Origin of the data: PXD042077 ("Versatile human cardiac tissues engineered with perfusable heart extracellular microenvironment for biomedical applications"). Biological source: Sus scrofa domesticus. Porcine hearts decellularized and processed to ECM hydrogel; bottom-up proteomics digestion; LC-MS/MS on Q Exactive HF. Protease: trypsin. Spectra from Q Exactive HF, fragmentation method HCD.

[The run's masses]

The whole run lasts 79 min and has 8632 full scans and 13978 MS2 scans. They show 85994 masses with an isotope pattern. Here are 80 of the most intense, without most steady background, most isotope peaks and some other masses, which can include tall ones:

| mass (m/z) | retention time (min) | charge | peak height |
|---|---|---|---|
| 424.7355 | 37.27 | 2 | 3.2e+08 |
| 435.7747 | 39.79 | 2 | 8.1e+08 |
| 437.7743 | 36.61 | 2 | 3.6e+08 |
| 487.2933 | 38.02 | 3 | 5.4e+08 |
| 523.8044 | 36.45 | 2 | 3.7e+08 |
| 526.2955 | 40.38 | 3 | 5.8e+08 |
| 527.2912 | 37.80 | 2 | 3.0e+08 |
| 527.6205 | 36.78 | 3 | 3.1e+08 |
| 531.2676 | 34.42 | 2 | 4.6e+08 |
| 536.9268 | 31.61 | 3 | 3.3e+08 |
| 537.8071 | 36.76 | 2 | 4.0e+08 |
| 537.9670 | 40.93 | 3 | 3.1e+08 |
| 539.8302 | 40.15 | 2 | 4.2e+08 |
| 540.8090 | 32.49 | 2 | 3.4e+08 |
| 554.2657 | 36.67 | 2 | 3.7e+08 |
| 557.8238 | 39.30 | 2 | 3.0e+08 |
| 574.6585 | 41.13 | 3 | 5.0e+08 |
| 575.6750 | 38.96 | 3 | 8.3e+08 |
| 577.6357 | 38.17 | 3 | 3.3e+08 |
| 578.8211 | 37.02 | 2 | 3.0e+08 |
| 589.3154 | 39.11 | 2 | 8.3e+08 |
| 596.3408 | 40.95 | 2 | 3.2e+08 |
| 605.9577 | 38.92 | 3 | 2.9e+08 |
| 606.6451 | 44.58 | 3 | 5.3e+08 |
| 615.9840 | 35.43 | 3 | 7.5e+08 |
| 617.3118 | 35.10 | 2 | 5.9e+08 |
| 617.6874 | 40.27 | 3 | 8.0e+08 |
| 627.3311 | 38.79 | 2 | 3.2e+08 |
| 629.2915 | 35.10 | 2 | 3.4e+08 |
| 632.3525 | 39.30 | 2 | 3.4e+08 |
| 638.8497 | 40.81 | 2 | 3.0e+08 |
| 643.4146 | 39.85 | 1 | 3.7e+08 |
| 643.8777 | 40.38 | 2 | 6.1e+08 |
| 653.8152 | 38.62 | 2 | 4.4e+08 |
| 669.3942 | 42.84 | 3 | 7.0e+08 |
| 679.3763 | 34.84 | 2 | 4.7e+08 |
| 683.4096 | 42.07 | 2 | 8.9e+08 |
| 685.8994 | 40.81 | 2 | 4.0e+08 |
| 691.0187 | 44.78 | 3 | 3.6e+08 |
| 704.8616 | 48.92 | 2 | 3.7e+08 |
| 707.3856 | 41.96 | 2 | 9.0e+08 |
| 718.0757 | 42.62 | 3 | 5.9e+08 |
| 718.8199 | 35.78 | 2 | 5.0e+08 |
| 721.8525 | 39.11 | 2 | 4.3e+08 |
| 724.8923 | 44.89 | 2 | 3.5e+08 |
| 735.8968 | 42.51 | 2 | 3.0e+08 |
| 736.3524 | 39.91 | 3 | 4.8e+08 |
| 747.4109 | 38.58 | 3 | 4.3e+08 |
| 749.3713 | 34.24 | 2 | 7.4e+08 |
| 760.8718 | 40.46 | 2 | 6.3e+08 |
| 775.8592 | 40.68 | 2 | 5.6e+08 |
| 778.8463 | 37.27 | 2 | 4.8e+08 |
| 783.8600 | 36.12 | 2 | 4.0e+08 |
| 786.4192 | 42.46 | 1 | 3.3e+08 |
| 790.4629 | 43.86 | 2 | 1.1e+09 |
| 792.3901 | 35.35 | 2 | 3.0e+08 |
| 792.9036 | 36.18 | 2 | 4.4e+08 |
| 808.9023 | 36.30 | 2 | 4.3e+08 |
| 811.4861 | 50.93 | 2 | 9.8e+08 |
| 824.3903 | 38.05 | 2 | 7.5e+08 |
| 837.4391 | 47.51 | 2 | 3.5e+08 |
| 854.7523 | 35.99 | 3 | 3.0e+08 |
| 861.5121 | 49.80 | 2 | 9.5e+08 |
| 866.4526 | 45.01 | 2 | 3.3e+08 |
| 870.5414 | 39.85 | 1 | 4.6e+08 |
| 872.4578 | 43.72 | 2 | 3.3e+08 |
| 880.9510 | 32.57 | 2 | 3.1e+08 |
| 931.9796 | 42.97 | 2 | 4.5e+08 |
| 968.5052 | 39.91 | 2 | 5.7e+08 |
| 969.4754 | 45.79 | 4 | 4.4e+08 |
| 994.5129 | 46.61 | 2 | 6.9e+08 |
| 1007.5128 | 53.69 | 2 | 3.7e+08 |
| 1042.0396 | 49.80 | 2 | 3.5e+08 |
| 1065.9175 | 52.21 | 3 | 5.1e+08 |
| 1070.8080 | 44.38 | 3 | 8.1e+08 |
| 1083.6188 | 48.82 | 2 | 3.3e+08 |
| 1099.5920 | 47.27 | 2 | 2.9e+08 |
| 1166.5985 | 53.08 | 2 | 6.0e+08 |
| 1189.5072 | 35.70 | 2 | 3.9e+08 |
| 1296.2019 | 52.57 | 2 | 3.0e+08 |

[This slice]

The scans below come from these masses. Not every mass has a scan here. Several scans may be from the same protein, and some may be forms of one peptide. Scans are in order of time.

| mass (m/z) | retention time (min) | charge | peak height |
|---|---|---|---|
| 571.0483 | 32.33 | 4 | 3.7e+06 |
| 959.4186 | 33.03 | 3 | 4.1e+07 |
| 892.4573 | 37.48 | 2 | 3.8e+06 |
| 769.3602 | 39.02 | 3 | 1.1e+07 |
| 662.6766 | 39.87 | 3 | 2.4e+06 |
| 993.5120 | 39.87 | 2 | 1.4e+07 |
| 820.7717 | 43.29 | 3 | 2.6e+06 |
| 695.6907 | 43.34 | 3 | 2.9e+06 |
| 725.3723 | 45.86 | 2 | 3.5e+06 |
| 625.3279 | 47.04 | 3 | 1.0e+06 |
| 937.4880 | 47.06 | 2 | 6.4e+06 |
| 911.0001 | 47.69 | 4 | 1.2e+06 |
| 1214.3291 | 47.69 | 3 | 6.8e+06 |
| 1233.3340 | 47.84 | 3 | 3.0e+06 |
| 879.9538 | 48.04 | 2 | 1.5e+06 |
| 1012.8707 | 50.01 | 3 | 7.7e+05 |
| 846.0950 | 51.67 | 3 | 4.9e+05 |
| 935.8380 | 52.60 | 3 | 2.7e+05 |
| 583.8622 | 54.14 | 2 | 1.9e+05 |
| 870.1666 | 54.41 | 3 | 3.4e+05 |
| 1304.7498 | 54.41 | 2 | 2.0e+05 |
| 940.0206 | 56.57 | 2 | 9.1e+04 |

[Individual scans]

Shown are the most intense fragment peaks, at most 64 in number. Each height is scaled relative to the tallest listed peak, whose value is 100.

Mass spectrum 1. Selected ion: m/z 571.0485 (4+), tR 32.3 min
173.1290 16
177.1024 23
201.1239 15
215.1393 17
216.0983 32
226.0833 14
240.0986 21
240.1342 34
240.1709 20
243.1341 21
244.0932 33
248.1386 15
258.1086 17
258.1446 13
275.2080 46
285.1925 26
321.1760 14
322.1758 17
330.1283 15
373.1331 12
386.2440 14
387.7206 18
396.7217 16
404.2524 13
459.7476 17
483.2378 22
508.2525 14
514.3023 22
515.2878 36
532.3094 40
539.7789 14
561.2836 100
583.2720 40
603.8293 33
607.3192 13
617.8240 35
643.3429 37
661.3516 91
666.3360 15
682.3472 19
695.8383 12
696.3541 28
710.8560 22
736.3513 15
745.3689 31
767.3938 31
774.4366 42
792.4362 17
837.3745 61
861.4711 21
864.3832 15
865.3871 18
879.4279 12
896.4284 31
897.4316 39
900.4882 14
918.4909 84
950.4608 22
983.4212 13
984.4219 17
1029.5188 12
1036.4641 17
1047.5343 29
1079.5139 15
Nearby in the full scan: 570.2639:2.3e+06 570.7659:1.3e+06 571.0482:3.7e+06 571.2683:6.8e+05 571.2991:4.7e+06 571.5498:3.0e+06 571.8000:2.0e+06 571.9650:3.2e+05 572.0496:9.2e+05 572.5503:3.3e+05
First choice: no peptide assigned

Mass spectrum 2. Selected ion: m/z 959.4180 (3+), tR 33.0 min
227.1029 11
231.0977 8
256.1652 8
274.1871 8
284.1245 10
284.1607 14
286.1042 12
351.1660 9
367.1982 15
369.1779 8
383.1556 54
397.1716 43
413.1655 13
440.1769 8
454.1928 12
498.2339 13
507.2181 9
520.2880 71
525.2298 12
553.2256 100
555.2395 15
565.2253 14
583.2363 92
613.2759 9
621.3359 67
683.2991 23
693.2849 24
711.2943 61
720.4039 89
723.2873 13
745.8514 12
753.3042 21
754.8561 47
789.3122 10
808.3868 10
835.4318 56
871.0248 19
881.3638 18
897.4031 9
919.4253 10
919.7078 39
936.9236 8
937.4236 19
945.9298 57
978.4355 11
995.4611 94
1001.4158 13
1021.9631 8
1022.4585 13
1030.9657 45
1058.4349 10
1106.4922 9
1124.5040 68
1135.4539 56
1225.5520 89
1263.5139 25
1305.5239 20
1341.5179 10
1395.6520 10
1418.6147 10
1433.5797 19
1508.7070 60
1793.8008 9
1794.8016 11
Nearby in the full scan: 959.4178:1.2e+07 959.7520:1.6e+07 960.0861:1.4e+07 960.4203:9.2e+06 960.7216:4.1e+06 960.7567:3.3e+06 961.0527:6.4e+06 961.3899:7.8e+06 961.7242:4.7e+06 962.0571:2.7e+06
First choice: unidentified

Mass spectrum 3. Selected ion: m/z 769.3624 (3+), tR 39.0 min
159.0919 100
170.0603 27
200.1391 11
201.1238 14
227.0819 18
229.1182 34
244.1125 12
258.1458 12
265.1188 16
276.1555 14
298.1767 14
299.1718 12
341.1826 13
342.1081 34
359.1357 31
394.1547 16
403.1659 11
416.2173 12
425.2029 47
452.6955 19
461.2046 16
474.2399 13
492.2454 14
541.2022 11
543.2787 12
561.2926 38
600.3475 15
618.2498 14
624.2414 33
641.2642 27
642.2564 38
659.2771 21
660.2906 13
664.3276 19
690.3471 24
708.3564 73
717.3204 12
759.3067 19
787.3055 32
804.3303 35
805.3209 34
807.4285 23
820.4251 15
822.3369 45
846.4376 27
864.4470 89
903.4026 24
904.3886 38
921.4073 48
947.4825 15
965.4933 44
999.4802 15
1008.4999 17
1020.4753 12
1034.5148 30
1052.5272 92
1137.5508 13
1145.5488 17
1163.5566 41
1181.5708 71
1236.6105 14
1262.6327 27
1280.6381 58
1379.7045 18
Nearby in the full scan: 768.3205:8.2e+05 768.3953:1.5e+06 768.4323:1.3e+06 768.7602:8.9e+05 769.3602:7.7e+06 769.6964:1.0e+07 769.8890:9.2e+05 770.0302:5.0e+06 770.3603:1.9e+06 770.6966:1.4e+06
First choice: not identified

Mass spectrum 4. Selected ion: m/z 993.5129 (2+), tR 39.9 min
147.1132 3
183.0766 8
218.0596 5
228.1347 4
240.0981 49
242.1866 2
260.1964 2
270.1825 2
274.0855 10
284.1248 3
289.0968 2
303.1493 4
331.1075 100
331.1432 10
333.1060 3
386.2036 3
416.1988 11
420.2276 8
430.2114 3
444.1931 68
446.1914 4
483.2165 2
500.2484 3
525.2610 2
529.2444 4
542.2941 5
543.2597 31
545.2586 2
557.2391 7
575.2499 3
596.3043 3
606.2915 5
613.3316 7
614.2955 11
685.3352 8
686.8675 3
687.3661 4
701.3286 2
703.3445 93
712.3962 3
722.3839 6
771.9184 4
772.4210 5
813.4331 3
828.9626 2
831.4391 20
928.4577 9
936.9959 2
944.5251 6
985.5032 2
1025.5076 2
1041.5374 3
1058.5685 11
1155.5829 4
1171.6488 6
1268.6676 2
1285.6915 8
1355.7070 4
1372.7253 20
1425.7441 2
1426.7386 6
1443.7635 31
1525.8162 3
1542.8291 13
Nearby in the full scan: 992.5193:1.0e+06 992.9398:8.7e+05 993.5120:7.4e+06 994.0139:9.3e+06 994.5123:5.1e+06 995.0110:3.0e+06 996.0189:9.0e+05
First choice: (ac)-AC(cam)GLVASNLNLKPGEC(cam)LK, probability 0.99
Protein: Galectin-1 (LGALS1, Q49I35)
Peak assignments:
ion	m/z
y1	147.1132
internal-C(cam)G	218.0596
internal-NL	228.1347
y2-H2O	242.1866
y2	260.1964
internal-GLV	270.1825
b2	274.0855
internal-PGE	284.1248
b3	331.1075
internal-C(cam)GL	331.1432
internal-ASNL	386.2036
a4	416.1988
y3	420.2276
internal-C(cam)GLV	430.2114
b4	444.1931
b5	543.2597
internal-PGEC(cam)L	557.2391
y5	606.2915
b6	614.2955
y6-H2O	685.3352
y12 2+	686.8675
y12 2+ M+1	687.3661
b7	701.3286
y6	703.3445
y13 2+	722.3839
y14 2+	771.9184
y14 2+ M+1	772.4210
y7-H2O	813.4331
y7	831.4391
b9	928.4577
y17 2+	936.9959
y8	944.5251
y9-NH3	1041.5374
y9	1058.5685
b11	1155.5829
y10	1171.6488
y11-NH3	1268.6676
y11	1285.6915
y12-NH3	1355.7070
y12	1372.7253
y13-H2O	1425.7441
y13-NH3	1426.7386
y13	1443.7635
y14-NH3	1525.8162
y14	1542.8291

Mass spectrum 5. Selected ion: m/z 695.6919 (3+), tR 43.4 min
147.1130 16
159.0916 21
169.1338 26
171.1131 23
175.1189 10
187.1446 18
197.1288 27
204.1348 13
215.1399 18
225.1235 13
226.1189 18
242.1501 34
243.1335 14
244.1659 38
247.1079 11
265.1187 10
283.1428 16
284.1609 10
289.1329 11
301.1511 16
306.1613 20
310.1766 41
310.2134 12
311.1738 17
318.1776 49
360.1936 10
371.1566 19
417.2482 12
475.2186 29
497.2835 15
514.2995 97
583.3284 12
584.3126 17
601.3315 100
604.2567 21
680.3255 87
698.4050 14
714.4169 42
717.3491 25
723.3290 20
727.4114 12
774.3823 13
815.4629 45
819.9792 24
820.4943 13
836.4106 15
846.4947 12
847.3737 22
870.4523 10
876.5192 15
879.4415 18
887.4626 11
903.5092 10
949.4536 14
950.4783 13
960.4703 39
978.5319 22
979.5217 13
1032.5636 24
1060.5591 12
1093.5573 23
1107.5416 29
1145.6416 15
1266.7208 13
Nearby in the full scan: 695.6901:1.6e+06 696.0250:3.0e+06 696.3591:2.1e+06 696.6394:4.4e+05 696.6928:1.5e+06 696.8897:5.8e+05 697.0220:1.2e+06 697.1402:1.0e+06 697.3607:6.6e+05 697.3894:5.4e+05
First choice: DKPVYDELFYTLSPVNGK, probability 0.99
Protein: EH domain containing 4 (EHD4, A0A4X1V093)
Peak assignments:
ion	m/z
y1	147.1130
y2	204.1348
b2-H2O	226.1189
internal-SPV	284.1609
y3-NH3	301.1511
internal-PVN	311.1738
y3	318.1776
internal-PVY	360.1936
y4	417.2482
internal-PVYD	475.2186
y5	514.2995
y6	601.3315
y7	714.4169
internal-PVYDEL	717.3491
y8	815.4629
b8	960.4703
y9	978.5319
b9	1107.5416

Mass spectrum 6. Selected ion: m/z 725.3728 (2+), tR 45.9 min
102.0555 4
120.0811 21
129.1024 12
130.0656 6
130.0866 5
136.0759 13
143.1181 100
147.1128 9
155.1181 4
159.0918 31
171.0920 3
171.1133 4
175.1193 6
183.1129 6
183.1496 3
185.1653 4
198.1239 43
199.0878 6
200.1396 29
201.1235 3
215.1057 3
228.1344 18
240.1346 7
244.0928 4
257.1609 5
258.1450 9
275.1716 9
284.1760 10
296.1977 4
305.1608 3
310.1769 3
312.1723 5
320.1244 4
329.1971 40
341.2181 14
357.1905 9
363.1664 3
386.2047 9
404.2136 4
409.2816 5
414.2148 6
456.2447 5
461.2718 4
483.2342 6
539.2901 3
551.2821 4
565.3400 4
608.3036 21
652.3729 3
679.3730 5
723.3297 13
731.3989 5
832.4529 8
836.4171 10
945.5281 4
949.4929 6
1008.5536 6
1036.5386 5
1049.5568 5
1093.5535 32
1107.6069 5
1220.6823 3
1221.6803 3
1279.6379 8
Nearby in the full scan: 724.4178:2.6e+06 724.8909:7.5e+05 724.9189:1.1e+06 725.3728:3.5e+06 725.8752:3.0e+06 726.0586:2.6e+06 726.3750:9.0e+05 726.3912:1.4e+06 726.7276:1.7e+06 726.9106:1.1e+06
First choice: (cam)-LWGSLLDGFEQK, probability 0.90
Protein: EMI domain-containing protein (A0A8D1WEG5)
Peak assignments:
ion	m/z
imm(E)	102.0555
imm(F)	120.0811
y1-H2O	129.1024
y1-NH3	130.0866
a1	143.1181
y1	147.1128
imm(W)	159.0918
b1	171.1133
internal-SL-H2O	183.1129
internal-SL	201.1235
y2-H2O	257.1609
y2-NH3	258.1450
y2	275.1716
internal-DGF	320.1244
a2	329.1971
b2	357.1905
y3-H2O	386.2047
y3	404.2136
b3	414.2148
b4-H2O	483.2342
y4	551.2821
y5	608.3036
y6	723.3297
y7	836.4171
y8	949.4929
y9	1036.5386
y10	1093.5535
y11	1279.6379

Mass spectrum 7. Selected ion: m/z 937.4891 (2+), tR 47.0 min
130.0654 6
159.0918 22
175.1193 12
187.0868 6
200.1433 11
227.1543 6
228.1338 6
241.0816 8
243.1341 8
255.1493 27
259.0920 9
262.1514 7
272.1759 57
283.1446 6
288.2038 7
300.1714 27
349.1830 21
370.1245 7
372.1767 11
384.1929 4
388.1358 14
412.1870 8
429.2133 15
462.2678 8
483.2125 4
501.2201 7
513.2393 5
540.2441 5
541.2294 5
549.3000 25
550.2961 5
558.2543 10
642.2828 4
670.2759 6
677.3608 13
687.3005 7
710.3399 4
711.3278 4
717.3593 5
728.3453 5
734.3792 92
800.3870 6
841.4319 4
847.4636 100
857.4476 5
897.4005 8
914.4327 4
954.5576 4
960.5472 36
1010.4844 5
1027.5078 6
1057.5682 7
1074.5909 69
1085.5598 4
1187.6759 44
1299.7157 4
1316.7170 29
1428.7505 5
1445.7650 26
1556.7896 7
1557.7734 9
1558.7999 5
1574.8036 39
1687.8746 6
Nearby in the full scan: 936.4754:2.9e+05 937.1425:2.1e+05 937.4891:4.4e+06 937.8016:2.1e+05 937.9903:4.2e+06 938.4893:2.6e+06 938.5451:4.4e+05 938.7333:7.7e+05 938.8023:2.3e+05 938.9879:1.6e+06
First choice: WLEEELNILGQSISSR, probability 0.99
Protein: Coiled-coil domain-containing protein 141 (A0A8D0Z1M2)
Peak assignments:
ion	m/z
imm(W)	159.0918
y1	175.1193
internal-LN	228.1338
internal-EE-H2O	241.0816
internal-LE	243.1341
internal-EE	259.0920
y2	262.1514
a2	272.1759
b2	300.1714
y3	349.1830
internal-EEE-H2O	370.1245
internal-LEE	372.1767
internal-EEE	388.1358
b3	429.2133
y4	462.2678
internal-LEEE	501.2201
b4-H2O	540.2441
y5	549.3000
b4	558.2543
y6	677.3608
b5	687.3005
y7-NH3	717.3593
y7	734.3792
b6	800.3870
y8	847.4636
b7-NH3	897.4005
b7	914.4327
y9	960.5472
b8-NH3	1010.4844
b8	1027.5078
y10-NH3	1057.5682
y10	1074.5909
y11	1187.6759
y12	1316.7170
y13	1445.7650
y14-H2O	1556.7896
y14-NH3	1557.7734
y14	1574.8036
y15	1687.8746

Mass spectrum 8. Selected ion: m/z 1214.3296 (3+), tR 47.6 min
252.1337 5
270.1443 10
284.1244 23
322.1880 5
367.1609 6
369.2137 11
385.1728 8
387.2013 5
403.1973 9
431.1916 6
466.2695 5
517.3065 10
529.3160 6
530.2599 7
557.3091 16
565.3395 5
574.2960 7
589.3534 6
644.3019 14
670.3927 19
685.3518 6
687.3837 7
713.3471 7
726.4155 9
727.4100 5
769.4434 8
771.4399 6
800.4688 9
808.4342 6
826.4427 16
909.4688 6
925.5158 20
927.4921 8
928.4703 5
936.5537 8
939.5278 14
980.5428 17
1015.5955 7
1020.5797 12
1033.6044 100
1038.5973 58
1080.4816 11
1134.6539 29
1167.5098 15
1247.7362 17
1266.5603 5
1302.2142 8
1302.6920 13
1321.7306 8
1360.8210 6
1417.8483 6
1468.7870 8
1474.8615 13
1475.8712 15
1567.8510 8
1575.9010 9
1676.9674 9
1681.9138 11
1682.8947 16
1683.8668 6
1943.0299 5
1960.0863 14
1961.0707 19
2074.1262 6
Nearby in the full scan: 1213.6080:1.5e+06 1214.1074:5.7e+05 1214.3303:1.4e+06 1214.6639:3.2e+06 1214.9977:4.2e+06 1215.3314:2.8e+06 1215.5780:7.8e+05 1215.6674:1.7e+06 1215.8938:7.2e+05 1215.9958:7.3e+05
First choice: VPATPVGFGVIPEGFVNPGETTGGLLTPPLHEILSK, probability 0.99
Protein: EMI domain-containing protein (A0A8D1WEG5)
Peak assignments:
ion	m/z
internal-PAT-H2O	252.1337
internal-PAT	270.1443
internal-PEG	284.1244
b4	369.2137
internal-PGET	385.1728
internal-PEGF	431.1916
b5	466.2695
y9 2+	517.3065
internal-PEGFV	530.2599
internal-PVGFGV	557.3091
b6	565.3395
internal-PPLHE	574.2960
y5	589.3534
internal-PEGFVN	644.3019
internal-PPLHEI	687.3837
y6	726.4155
b9-H2O	808.4342
b9	826.4427
b10	925.5158
y8	936.5537
y19 2+	980.5428
y9-H2O	1015.5955
b11-H2O	1020.5797
y9	1033.6044
b11	1038.5973
y10	1134.6539
y11	1247.7362
b14	1321.7306
y12	1360.8210
y13	1417.8483
b15	1468.7870
y14	1474.8615
y14 M+1	1475.8712
b16	1567.8510
y15	1575.9010
y16	1676.9674
b17	1681.9138
y19-NH3	1943.0299
y19	1960.0863
y20	2074.1262

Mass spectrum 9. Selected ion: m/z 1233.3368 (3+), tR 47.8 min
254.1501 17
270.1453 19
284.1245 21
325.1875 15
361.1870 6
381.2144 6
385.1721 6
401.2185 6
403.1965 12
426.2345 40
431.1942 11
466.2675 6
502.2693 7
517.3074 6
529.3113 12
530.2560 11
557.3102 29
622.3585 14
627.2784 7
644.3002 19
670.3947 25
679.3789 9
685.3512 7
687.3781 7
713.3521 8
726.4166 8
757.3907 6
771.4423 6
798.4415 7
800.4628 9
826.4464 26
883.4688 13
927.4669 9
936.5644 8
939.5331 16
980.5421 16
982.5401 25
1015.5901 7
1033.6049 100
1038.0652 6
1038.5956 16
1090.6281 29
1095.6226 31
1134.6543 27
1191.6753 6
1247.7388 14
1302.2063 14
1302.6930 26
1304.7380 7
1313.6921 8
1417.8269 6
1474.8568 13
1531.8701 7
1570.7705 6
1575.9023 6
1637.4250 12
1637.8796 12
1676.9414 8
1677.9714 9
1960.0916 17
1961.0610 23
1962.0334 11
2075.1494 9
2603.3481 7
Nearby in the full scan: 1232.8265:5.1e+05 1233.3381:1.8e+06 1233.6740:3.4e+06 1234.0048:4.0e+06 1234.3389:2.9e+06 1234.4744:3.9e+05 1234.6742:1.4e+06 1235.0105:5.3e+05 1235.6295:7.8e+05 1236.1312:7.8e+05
Against scan 8, this peptide measures about 57.02 Da heavier. Shared peaks include that scan's y9, y9 2+, y10, y11, y14, y15, y19 and y19 2+. Shifted by that mass: scan 8's b4 to 426.2345, b6 to 622.3585, b9 to 883.4688, b10 to 982.5401, b11 to 1095.6226.
First choice: (cam)-VPATPVGFGVIPEGFVNPGETTGGLLTPPLHEILSK, probability 0.75
Protein: EMI domain-containing protein (A0A8D1WEG5), if the peptide is right
Peak assignments:
ion	m/z
b2	254.1501
internal-PAT	270.1453
internal-PEG	284.1245
b3	325.1875
internal-FVN	361.1870
internal-PGET	385.1721
internal-PVGF	401.2185
b4	426.2345
internal-PEGF	431.1942
internal-PATPV	466.2675
y9 2+	517.3074
internal-PVGFGV	557.3102
b6	622.3585
internal-PEGFVN	644.3002
b7	679.3789
y6	726.4166
b8	826.4464
b9	883.4688
y19 2+	980.5421
b10	982.5401
y9-H2O	1015.5901
y9	1033.6049
b11	1095.6226
y10	1134.6543
y11	1247.7388
y14	1474.8568
y15	1575.9023
y19	1960.0916

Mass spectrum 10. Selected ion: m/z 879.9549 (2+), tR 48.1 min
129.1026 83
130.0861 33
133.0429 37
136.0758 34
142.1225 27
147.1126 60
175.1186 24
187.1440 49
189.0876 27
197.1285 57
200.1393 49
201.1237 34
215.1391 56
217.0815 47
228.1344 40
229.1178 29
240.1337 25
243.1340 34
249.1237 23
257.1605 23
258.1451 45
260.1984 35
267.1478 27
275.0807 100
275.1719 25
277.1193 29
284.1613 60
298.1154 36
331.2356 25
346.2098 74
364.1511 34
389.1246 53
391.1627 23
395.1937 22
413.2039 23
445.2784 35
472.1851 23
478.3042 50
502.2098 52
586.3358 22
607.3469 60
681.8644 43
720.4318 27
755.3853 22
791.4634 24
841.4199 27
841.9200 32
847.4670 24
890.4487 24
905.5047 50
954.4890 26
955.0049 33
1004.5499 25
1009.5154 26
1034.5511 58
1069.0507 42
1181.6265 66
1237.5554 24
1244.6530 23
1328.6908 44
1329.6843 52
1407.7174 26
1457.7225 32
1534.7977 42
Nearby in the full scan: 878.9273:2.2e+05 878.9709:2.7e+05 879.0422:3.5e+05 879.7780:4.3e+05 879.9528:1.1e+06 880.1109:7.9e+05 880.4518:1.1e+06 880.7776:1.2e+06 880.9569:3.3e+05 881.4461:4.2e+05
First choice: LTSEFFENALEFAIK, probability 0.99
Protein: Coiled-coil domain-containing protein 141 (A0A8D0Z1M2)
Peak assignments:
ion	m/z
y1-H2O	129.1026
y1-NH3	130.0861
y1	147.1126
a2	187.1440
b2-H2O	197.1285
b2	215.1391
y2	260.1984
b3-H2O	284.1613
y3	331.2356
internal-SEF	364.1511
internal-FEN	391.1627
b4-H2O	413.2039
y4	478.3042
y5	607.3469
y6	720.4318
y7	791.4634
y8	905.5047
y9	1034.5511
y10	1181.6265
y11	1328.6908
y11 M+1	1329.6843
y12	1457.7225

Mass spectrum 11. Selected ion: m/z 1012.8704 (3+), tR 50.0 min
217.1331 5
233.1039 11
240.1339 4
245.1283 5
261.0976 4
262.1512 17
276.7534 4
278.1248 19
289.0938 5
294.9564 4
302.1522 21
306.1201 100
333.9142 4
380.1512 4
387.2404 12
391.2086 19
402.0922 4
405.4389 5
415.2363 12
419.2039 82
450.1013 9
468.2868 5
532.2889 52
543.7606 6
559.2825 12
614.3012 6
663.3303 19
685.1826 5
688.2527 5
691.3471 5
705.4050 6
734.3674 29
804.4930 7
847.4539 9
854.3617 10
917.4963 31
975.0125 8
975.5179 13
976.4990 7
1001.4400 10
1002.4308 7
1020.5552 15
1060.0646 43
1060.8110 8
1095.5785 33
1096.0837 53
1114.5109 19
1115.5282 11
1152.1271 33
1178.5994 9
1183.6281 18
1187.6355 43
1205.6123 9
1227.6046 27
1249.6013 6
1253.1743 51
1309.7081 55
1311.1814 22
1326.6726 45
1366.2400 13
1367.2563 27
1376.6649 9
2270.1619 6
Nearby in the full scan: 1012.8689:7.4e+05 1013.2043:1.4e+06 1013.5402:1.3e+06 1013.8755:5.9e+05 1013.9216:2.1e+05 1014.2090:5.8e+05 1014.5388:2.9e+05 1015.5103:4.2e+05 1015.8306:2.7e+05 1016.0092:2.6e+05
First choice: (cam)-VSSEQEHFLIVPFGLLYSEVTASSLVK, probability 0.25 or VSSEQEH(cam)FLIVPFGLLYSEVTASSLVK, probability 0.10
Protein: Alpha-adducin (ADD1, A0A4X1SWJ4), if the peptide is right
Peak assignments, taking the likeliest candidate:
ion	m/z
b10 2+	614.3012
y7	705.4050
y8	804.4930
y16-NH3 2+	847.4539
b7	854.3617
b8	1001.4400
y10	1020.5552
b9	1114.5109
y21-NH3 2+	1152.1271
y11	1183.6281
b10	1227.6046
b11	1326.6726

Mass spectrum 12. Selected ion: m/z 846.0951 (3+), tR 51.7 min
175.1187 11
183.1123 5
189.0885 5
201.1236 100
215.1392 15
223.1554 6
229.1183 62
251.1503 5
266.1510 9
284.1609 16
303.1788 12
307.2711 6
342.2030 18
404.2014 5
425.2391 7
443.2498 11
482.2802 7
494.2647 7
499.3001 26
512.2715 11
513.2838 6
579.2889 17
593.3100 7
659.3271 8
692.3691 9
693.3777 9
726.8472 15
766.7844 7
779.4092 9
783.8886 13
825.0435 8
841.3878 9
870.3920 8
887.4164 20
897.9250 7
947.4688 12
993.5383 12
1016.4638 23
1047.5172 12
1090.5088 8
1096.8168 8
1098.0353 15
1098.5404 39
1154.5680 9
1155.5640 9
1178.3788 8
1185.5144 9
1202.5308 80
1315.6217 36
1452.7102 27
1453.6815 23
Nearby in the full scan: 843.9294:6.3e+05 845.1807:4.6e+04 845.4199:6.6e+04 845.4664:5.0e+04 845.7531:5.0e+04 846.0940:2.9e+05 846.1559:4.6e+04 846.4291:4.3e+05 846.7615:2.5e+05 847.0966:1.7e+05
First choice: DIITSIVNDLHIWENNC(cam)PVGAR, probability 0.99
Protein: Collagen alpha-5(VI) chain (COL6A5, A0A8D1RIC6)
Peak assignments:
ion	m/z
y1	175.1187
internal-TS	189.0885
a2	201.1236
internal-IT	215.1392
internal-LH-CO	223.1554
b2	229.1183
internal-LH	251.1503
y3	303.1788
b3	342.2030
b4-H2O	425.2391
b4	443.2498
y5-NH3	482.2802
y5	499.3001
b5-H2O	512.2715
y6	659.3271
y12 2+	726.8472
y8-NH3	870.3920
y8	887.4164
y15 2+	897.9250
y16 2+	947.4688
y9	1016.4638
y18 2+	1047.5172
y19 2+	1098.0353
y20 2+	1154.5680
y10-NH3	1185.5144
y10	1202.5308
y11	1315.6217

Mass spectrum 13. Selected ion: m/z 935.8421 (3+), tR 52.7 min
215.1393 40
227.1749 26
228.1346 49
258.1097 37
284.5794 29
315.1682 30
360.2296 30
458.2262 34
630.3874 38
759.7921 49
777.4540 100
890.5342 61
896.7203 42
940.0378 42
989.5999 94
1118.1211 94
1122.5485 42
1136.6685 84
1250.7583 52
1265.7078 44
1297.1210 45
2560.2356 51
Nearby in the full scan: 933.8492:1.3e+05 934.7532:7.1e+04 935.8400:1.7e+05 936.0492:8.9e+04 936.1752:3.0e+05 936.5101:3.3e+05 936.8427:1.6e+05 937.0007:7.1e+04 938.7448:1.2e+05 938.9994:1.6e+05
First choice: LGGSQEEQVTNAVDKLFVLFGAEILK, probability 0.90
Protein: Transaldolase (TALDO1, Q29593)
Peak assignments:
ion	m/z
internal-IL	227.1749
b3	228.1346
internal-QE	258.1097
b4	315.1682
internal-LFV	360.2296
internal-EQVT	458.2262
y6	630.3874
y7	777.4540
y8	890.5342
y9	989.5999
y10	1136.6685

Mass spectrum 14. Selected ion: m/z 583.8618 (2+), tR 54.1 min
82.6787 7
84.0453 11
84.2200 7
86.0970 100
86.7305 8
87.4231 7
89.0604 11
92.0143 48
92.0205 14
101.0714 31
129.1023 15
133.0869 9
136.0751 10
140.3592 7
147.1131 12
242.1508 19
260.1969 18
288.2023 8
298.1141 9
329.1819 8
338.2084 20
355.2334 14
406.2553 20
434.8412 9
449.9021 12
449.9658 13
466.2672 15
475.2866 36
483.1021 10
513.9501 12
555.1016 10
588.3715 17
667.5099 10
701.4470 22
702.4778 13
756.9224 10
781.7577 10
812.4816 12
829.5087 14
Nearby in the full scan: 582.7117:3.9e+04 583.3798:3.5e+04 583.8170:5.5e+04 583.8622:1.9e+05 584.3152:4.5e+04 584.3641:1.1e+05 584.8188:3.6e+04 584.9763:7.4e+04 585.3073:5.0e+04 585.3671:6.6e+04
First choice: (pyro)-QLLQLLSQIK, probability 0.99
Protein: Collagen alpha-5(VI) chain (COL6A5, A0A8D1RIC6)
Peak assignments:
ion	m/z
a1	84.0453
imm(L/I)	86.0970
imm(Q)	101.0714
y1-H2O	129.1023
y1	147.1131
internal-LQ	242.1508
y2	260.1969
internal-LSQ	329.1819
b3	338.2084
internal-LLQ	355.2334
y7-H2O 2+	406.2553
b4	466.2672
y4	475.2866
y5	588.3715
y6	701.4470
y7-NH3	812.4816
y7	829.5087

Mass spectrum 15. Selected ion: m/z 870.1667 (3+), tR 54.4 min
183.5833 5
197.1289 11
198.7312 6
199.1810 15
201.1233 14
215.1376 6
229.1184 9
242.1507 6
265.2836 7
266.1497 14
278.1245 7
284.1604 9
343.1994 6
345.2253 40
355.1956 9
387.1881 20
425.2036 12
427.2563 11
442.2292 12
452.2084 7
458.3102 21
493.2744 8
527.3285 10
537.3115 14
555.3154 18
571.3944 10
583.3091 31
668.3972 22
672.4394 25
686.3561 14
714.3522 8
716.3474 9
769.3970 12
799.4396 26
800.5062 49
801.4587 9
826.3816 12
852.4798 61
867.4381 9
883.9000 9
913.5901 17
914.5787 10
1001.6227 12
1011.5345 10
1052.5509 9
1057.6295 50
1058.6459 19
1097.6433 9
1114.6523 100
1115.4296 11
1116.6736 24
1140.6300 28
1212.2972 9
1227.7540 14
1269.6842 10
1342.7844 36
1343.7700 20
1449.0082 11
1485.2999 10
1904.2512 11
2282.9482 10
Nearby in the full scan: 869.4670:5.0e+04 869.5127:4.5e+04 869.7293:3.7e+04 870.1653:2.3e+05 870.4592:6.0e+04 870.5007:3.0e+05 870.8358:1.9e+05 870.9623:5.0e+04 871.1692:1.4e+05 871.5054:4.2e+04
First choice: LLQEALMPVSALDLGGSLQTILGLR, probability 0.99
Protein: Coiled-coil domain-containing protein 141 (A0A8D0Z1M2)
Peak assignments:
ion	m/z
internal-PV	197.1289
a2	199.1810
internal-SL	201.1233
internal-TI	215.1376
internal-LD	229.1184
internal-LQ	242.1507
internal-PVS-H2O	266.1497
internal-PVS	284.1604
internal-LQT	343.1994
y3	345.2253
internal-PVSA	355.1956
internal-SALD	387.1881
internal-LQEA	442.2292
y4	458.3102
b5-H2O	537.3115
b5	555.3154
y5	571.3944
internal-PVSALD	583.3091
b6	668.3972
y6	672.4394
b7	799.4396
y7	800.5062
y8	913.5901
y10	1057.6295
y11-NH3	1097.6433
y11	1114.6523
y12	1227.7540
y13	1342.7844

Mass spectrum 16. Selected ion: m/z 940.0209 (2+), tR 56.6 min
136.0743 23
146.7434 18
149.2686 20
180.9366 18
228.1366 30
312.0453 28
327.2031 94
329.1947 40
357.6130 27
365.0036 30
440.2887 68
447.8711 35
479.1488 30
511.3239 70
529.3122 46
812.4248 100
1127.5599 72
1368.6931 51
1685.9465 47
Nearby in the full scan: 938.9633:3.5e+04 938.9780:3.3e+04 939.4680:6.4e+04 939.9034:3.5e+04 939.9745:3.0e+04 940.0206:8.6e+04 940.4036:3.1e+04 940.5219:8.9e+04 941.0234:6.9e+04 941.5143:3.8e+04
First choice: (carb)-LGLLAAGLDSLPADSLGPR, probability 0.40
Protein: EMI domain-containing protein (A0A8D1WEG5), if the peptide is right
Peak assignments:
ion	m/z
b3	327.2031
y3	329.1947
b4	440.2887
b5	511.3239
y5	529.3122
y8	812.4248
y11	1127.5599
y14	1368.6931

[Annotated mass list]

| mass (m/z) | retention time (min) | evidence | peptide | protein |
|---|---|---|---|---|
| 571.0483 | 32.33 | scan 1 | unknown | - |
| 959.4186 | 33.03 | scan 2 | unknown | - |
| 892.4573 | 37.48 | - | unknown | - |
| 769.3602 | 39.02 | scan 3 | unknown | - |
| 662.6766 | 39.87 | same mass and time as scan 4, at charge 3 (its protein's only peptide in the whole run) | (ac)-AC(cam)GLVASNLNLKPGEC(cam)LK | LGALS1 (rests on one peptide) |
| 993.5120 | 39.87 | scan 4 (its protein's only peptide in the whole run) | (ac)-AC(cam)GLVASNLNLKPGEC(cam)LK | LGALS1 (rests on one peptide) |
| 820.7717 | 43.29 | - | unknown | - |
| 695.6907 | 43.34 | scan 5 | DKPVYDELFYTLSPVNGK | EHD4 |
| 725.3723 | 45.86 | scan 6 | (cam)-LWGSLLDGFEQK | EMI domain-containing protein (A0A8D1WEG5) |
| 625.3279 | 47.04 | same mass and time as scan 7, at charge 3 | WLEEELNILGQSISSR | Coiled-coil domain-containing protein 141 (A0A8D0Z1M2) |
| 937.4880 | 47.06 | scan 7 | WLEEELNILGQSISSR | Coiled-coil domain-containing protein 141 (A0A8D0Z1M2) |
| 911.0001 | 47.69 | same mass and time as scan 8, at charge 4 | VPATPVGFGVIPEGFVNPGETTGGLLTPPLHEILSK | EMI domain-containing protein (A0A8D1WEG5) |
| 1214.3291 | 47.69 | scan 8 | VPATPVGFGVIPEGFVNPGETTGGLLTPPLHEILSK | EMI domain-containing protein (A0A8D1WEG5) |
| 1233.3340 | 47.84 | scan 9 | (cam)-VPATPVGFGVIPEGFVNPGETTGGLLTPPLHEILSK (uncertain) | EMI domain-containing protein (A0A8D1WEG5), if the peptide is right |
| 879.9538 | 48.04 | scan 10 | LTSEFFENALEFAIK | Coiled-coil domain-containing protein 141 (A0A8D0Z1M2) |
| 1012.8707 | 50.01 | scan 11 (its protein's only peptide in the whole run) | (cam)-VSSEQEHFLIVPFGLLYSEVTASSLVK (only a guess) | ADD1, if the peptide is right (rests on one peptide) |
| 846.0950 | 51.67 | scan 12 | DIITSIVNDLHIWENNC(cam)PVGAR | COL6A5 |
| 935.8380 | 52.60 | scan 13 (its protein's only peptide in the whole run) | LGGSQEEQVTNAVDKLFVLFGAEILK | TALDO1 (rests on one peptide) |
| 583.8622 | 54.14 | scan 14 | (pyro)-QLLQLLSQIK | COL6A5 |
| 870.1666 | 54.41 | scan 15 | LLQEALMPVSALDLGGSLQTILGLR | Coiled-coil domain-containing protein 141 (A0A8D0Z1M2) |
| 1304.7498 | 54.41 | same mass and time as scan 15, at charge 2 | LLQEALMPVSALDLGGSLQTILGLR | Coiled-coil domain-containing protein 141 (A0A8D0Z1M2) |
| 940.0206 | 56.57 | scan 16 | (carb)-LGLLAAGLDSLPADSLGPR (only a guess) | EMI domain-containing protein (A0A8D1WEG5), if the peptide is right |

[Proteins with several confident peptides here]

- Scans 6 and 8: 2 peptides of EMI domain-containing protein (A0A8D1WEG5). These scans cover residues 219-254 and 311-322 of its 766 residues. Scans 9 and 16 may belong here too.
- Scans 7, 10 and 15: 3 peptides of Coiled-coil domain-containing protein 141 (A0A8D0Z1M2). These scans cover residues 129-143, 542-557 and 700-724 of its 1528 residues.
- Scans 12 and 14: 2 peptides of Collagen alpha-5(VI) chain (COL6A5, A0A8D1RIC6). These scans cover residues 1772-1793 and 1817-1826 of its 2593 residues.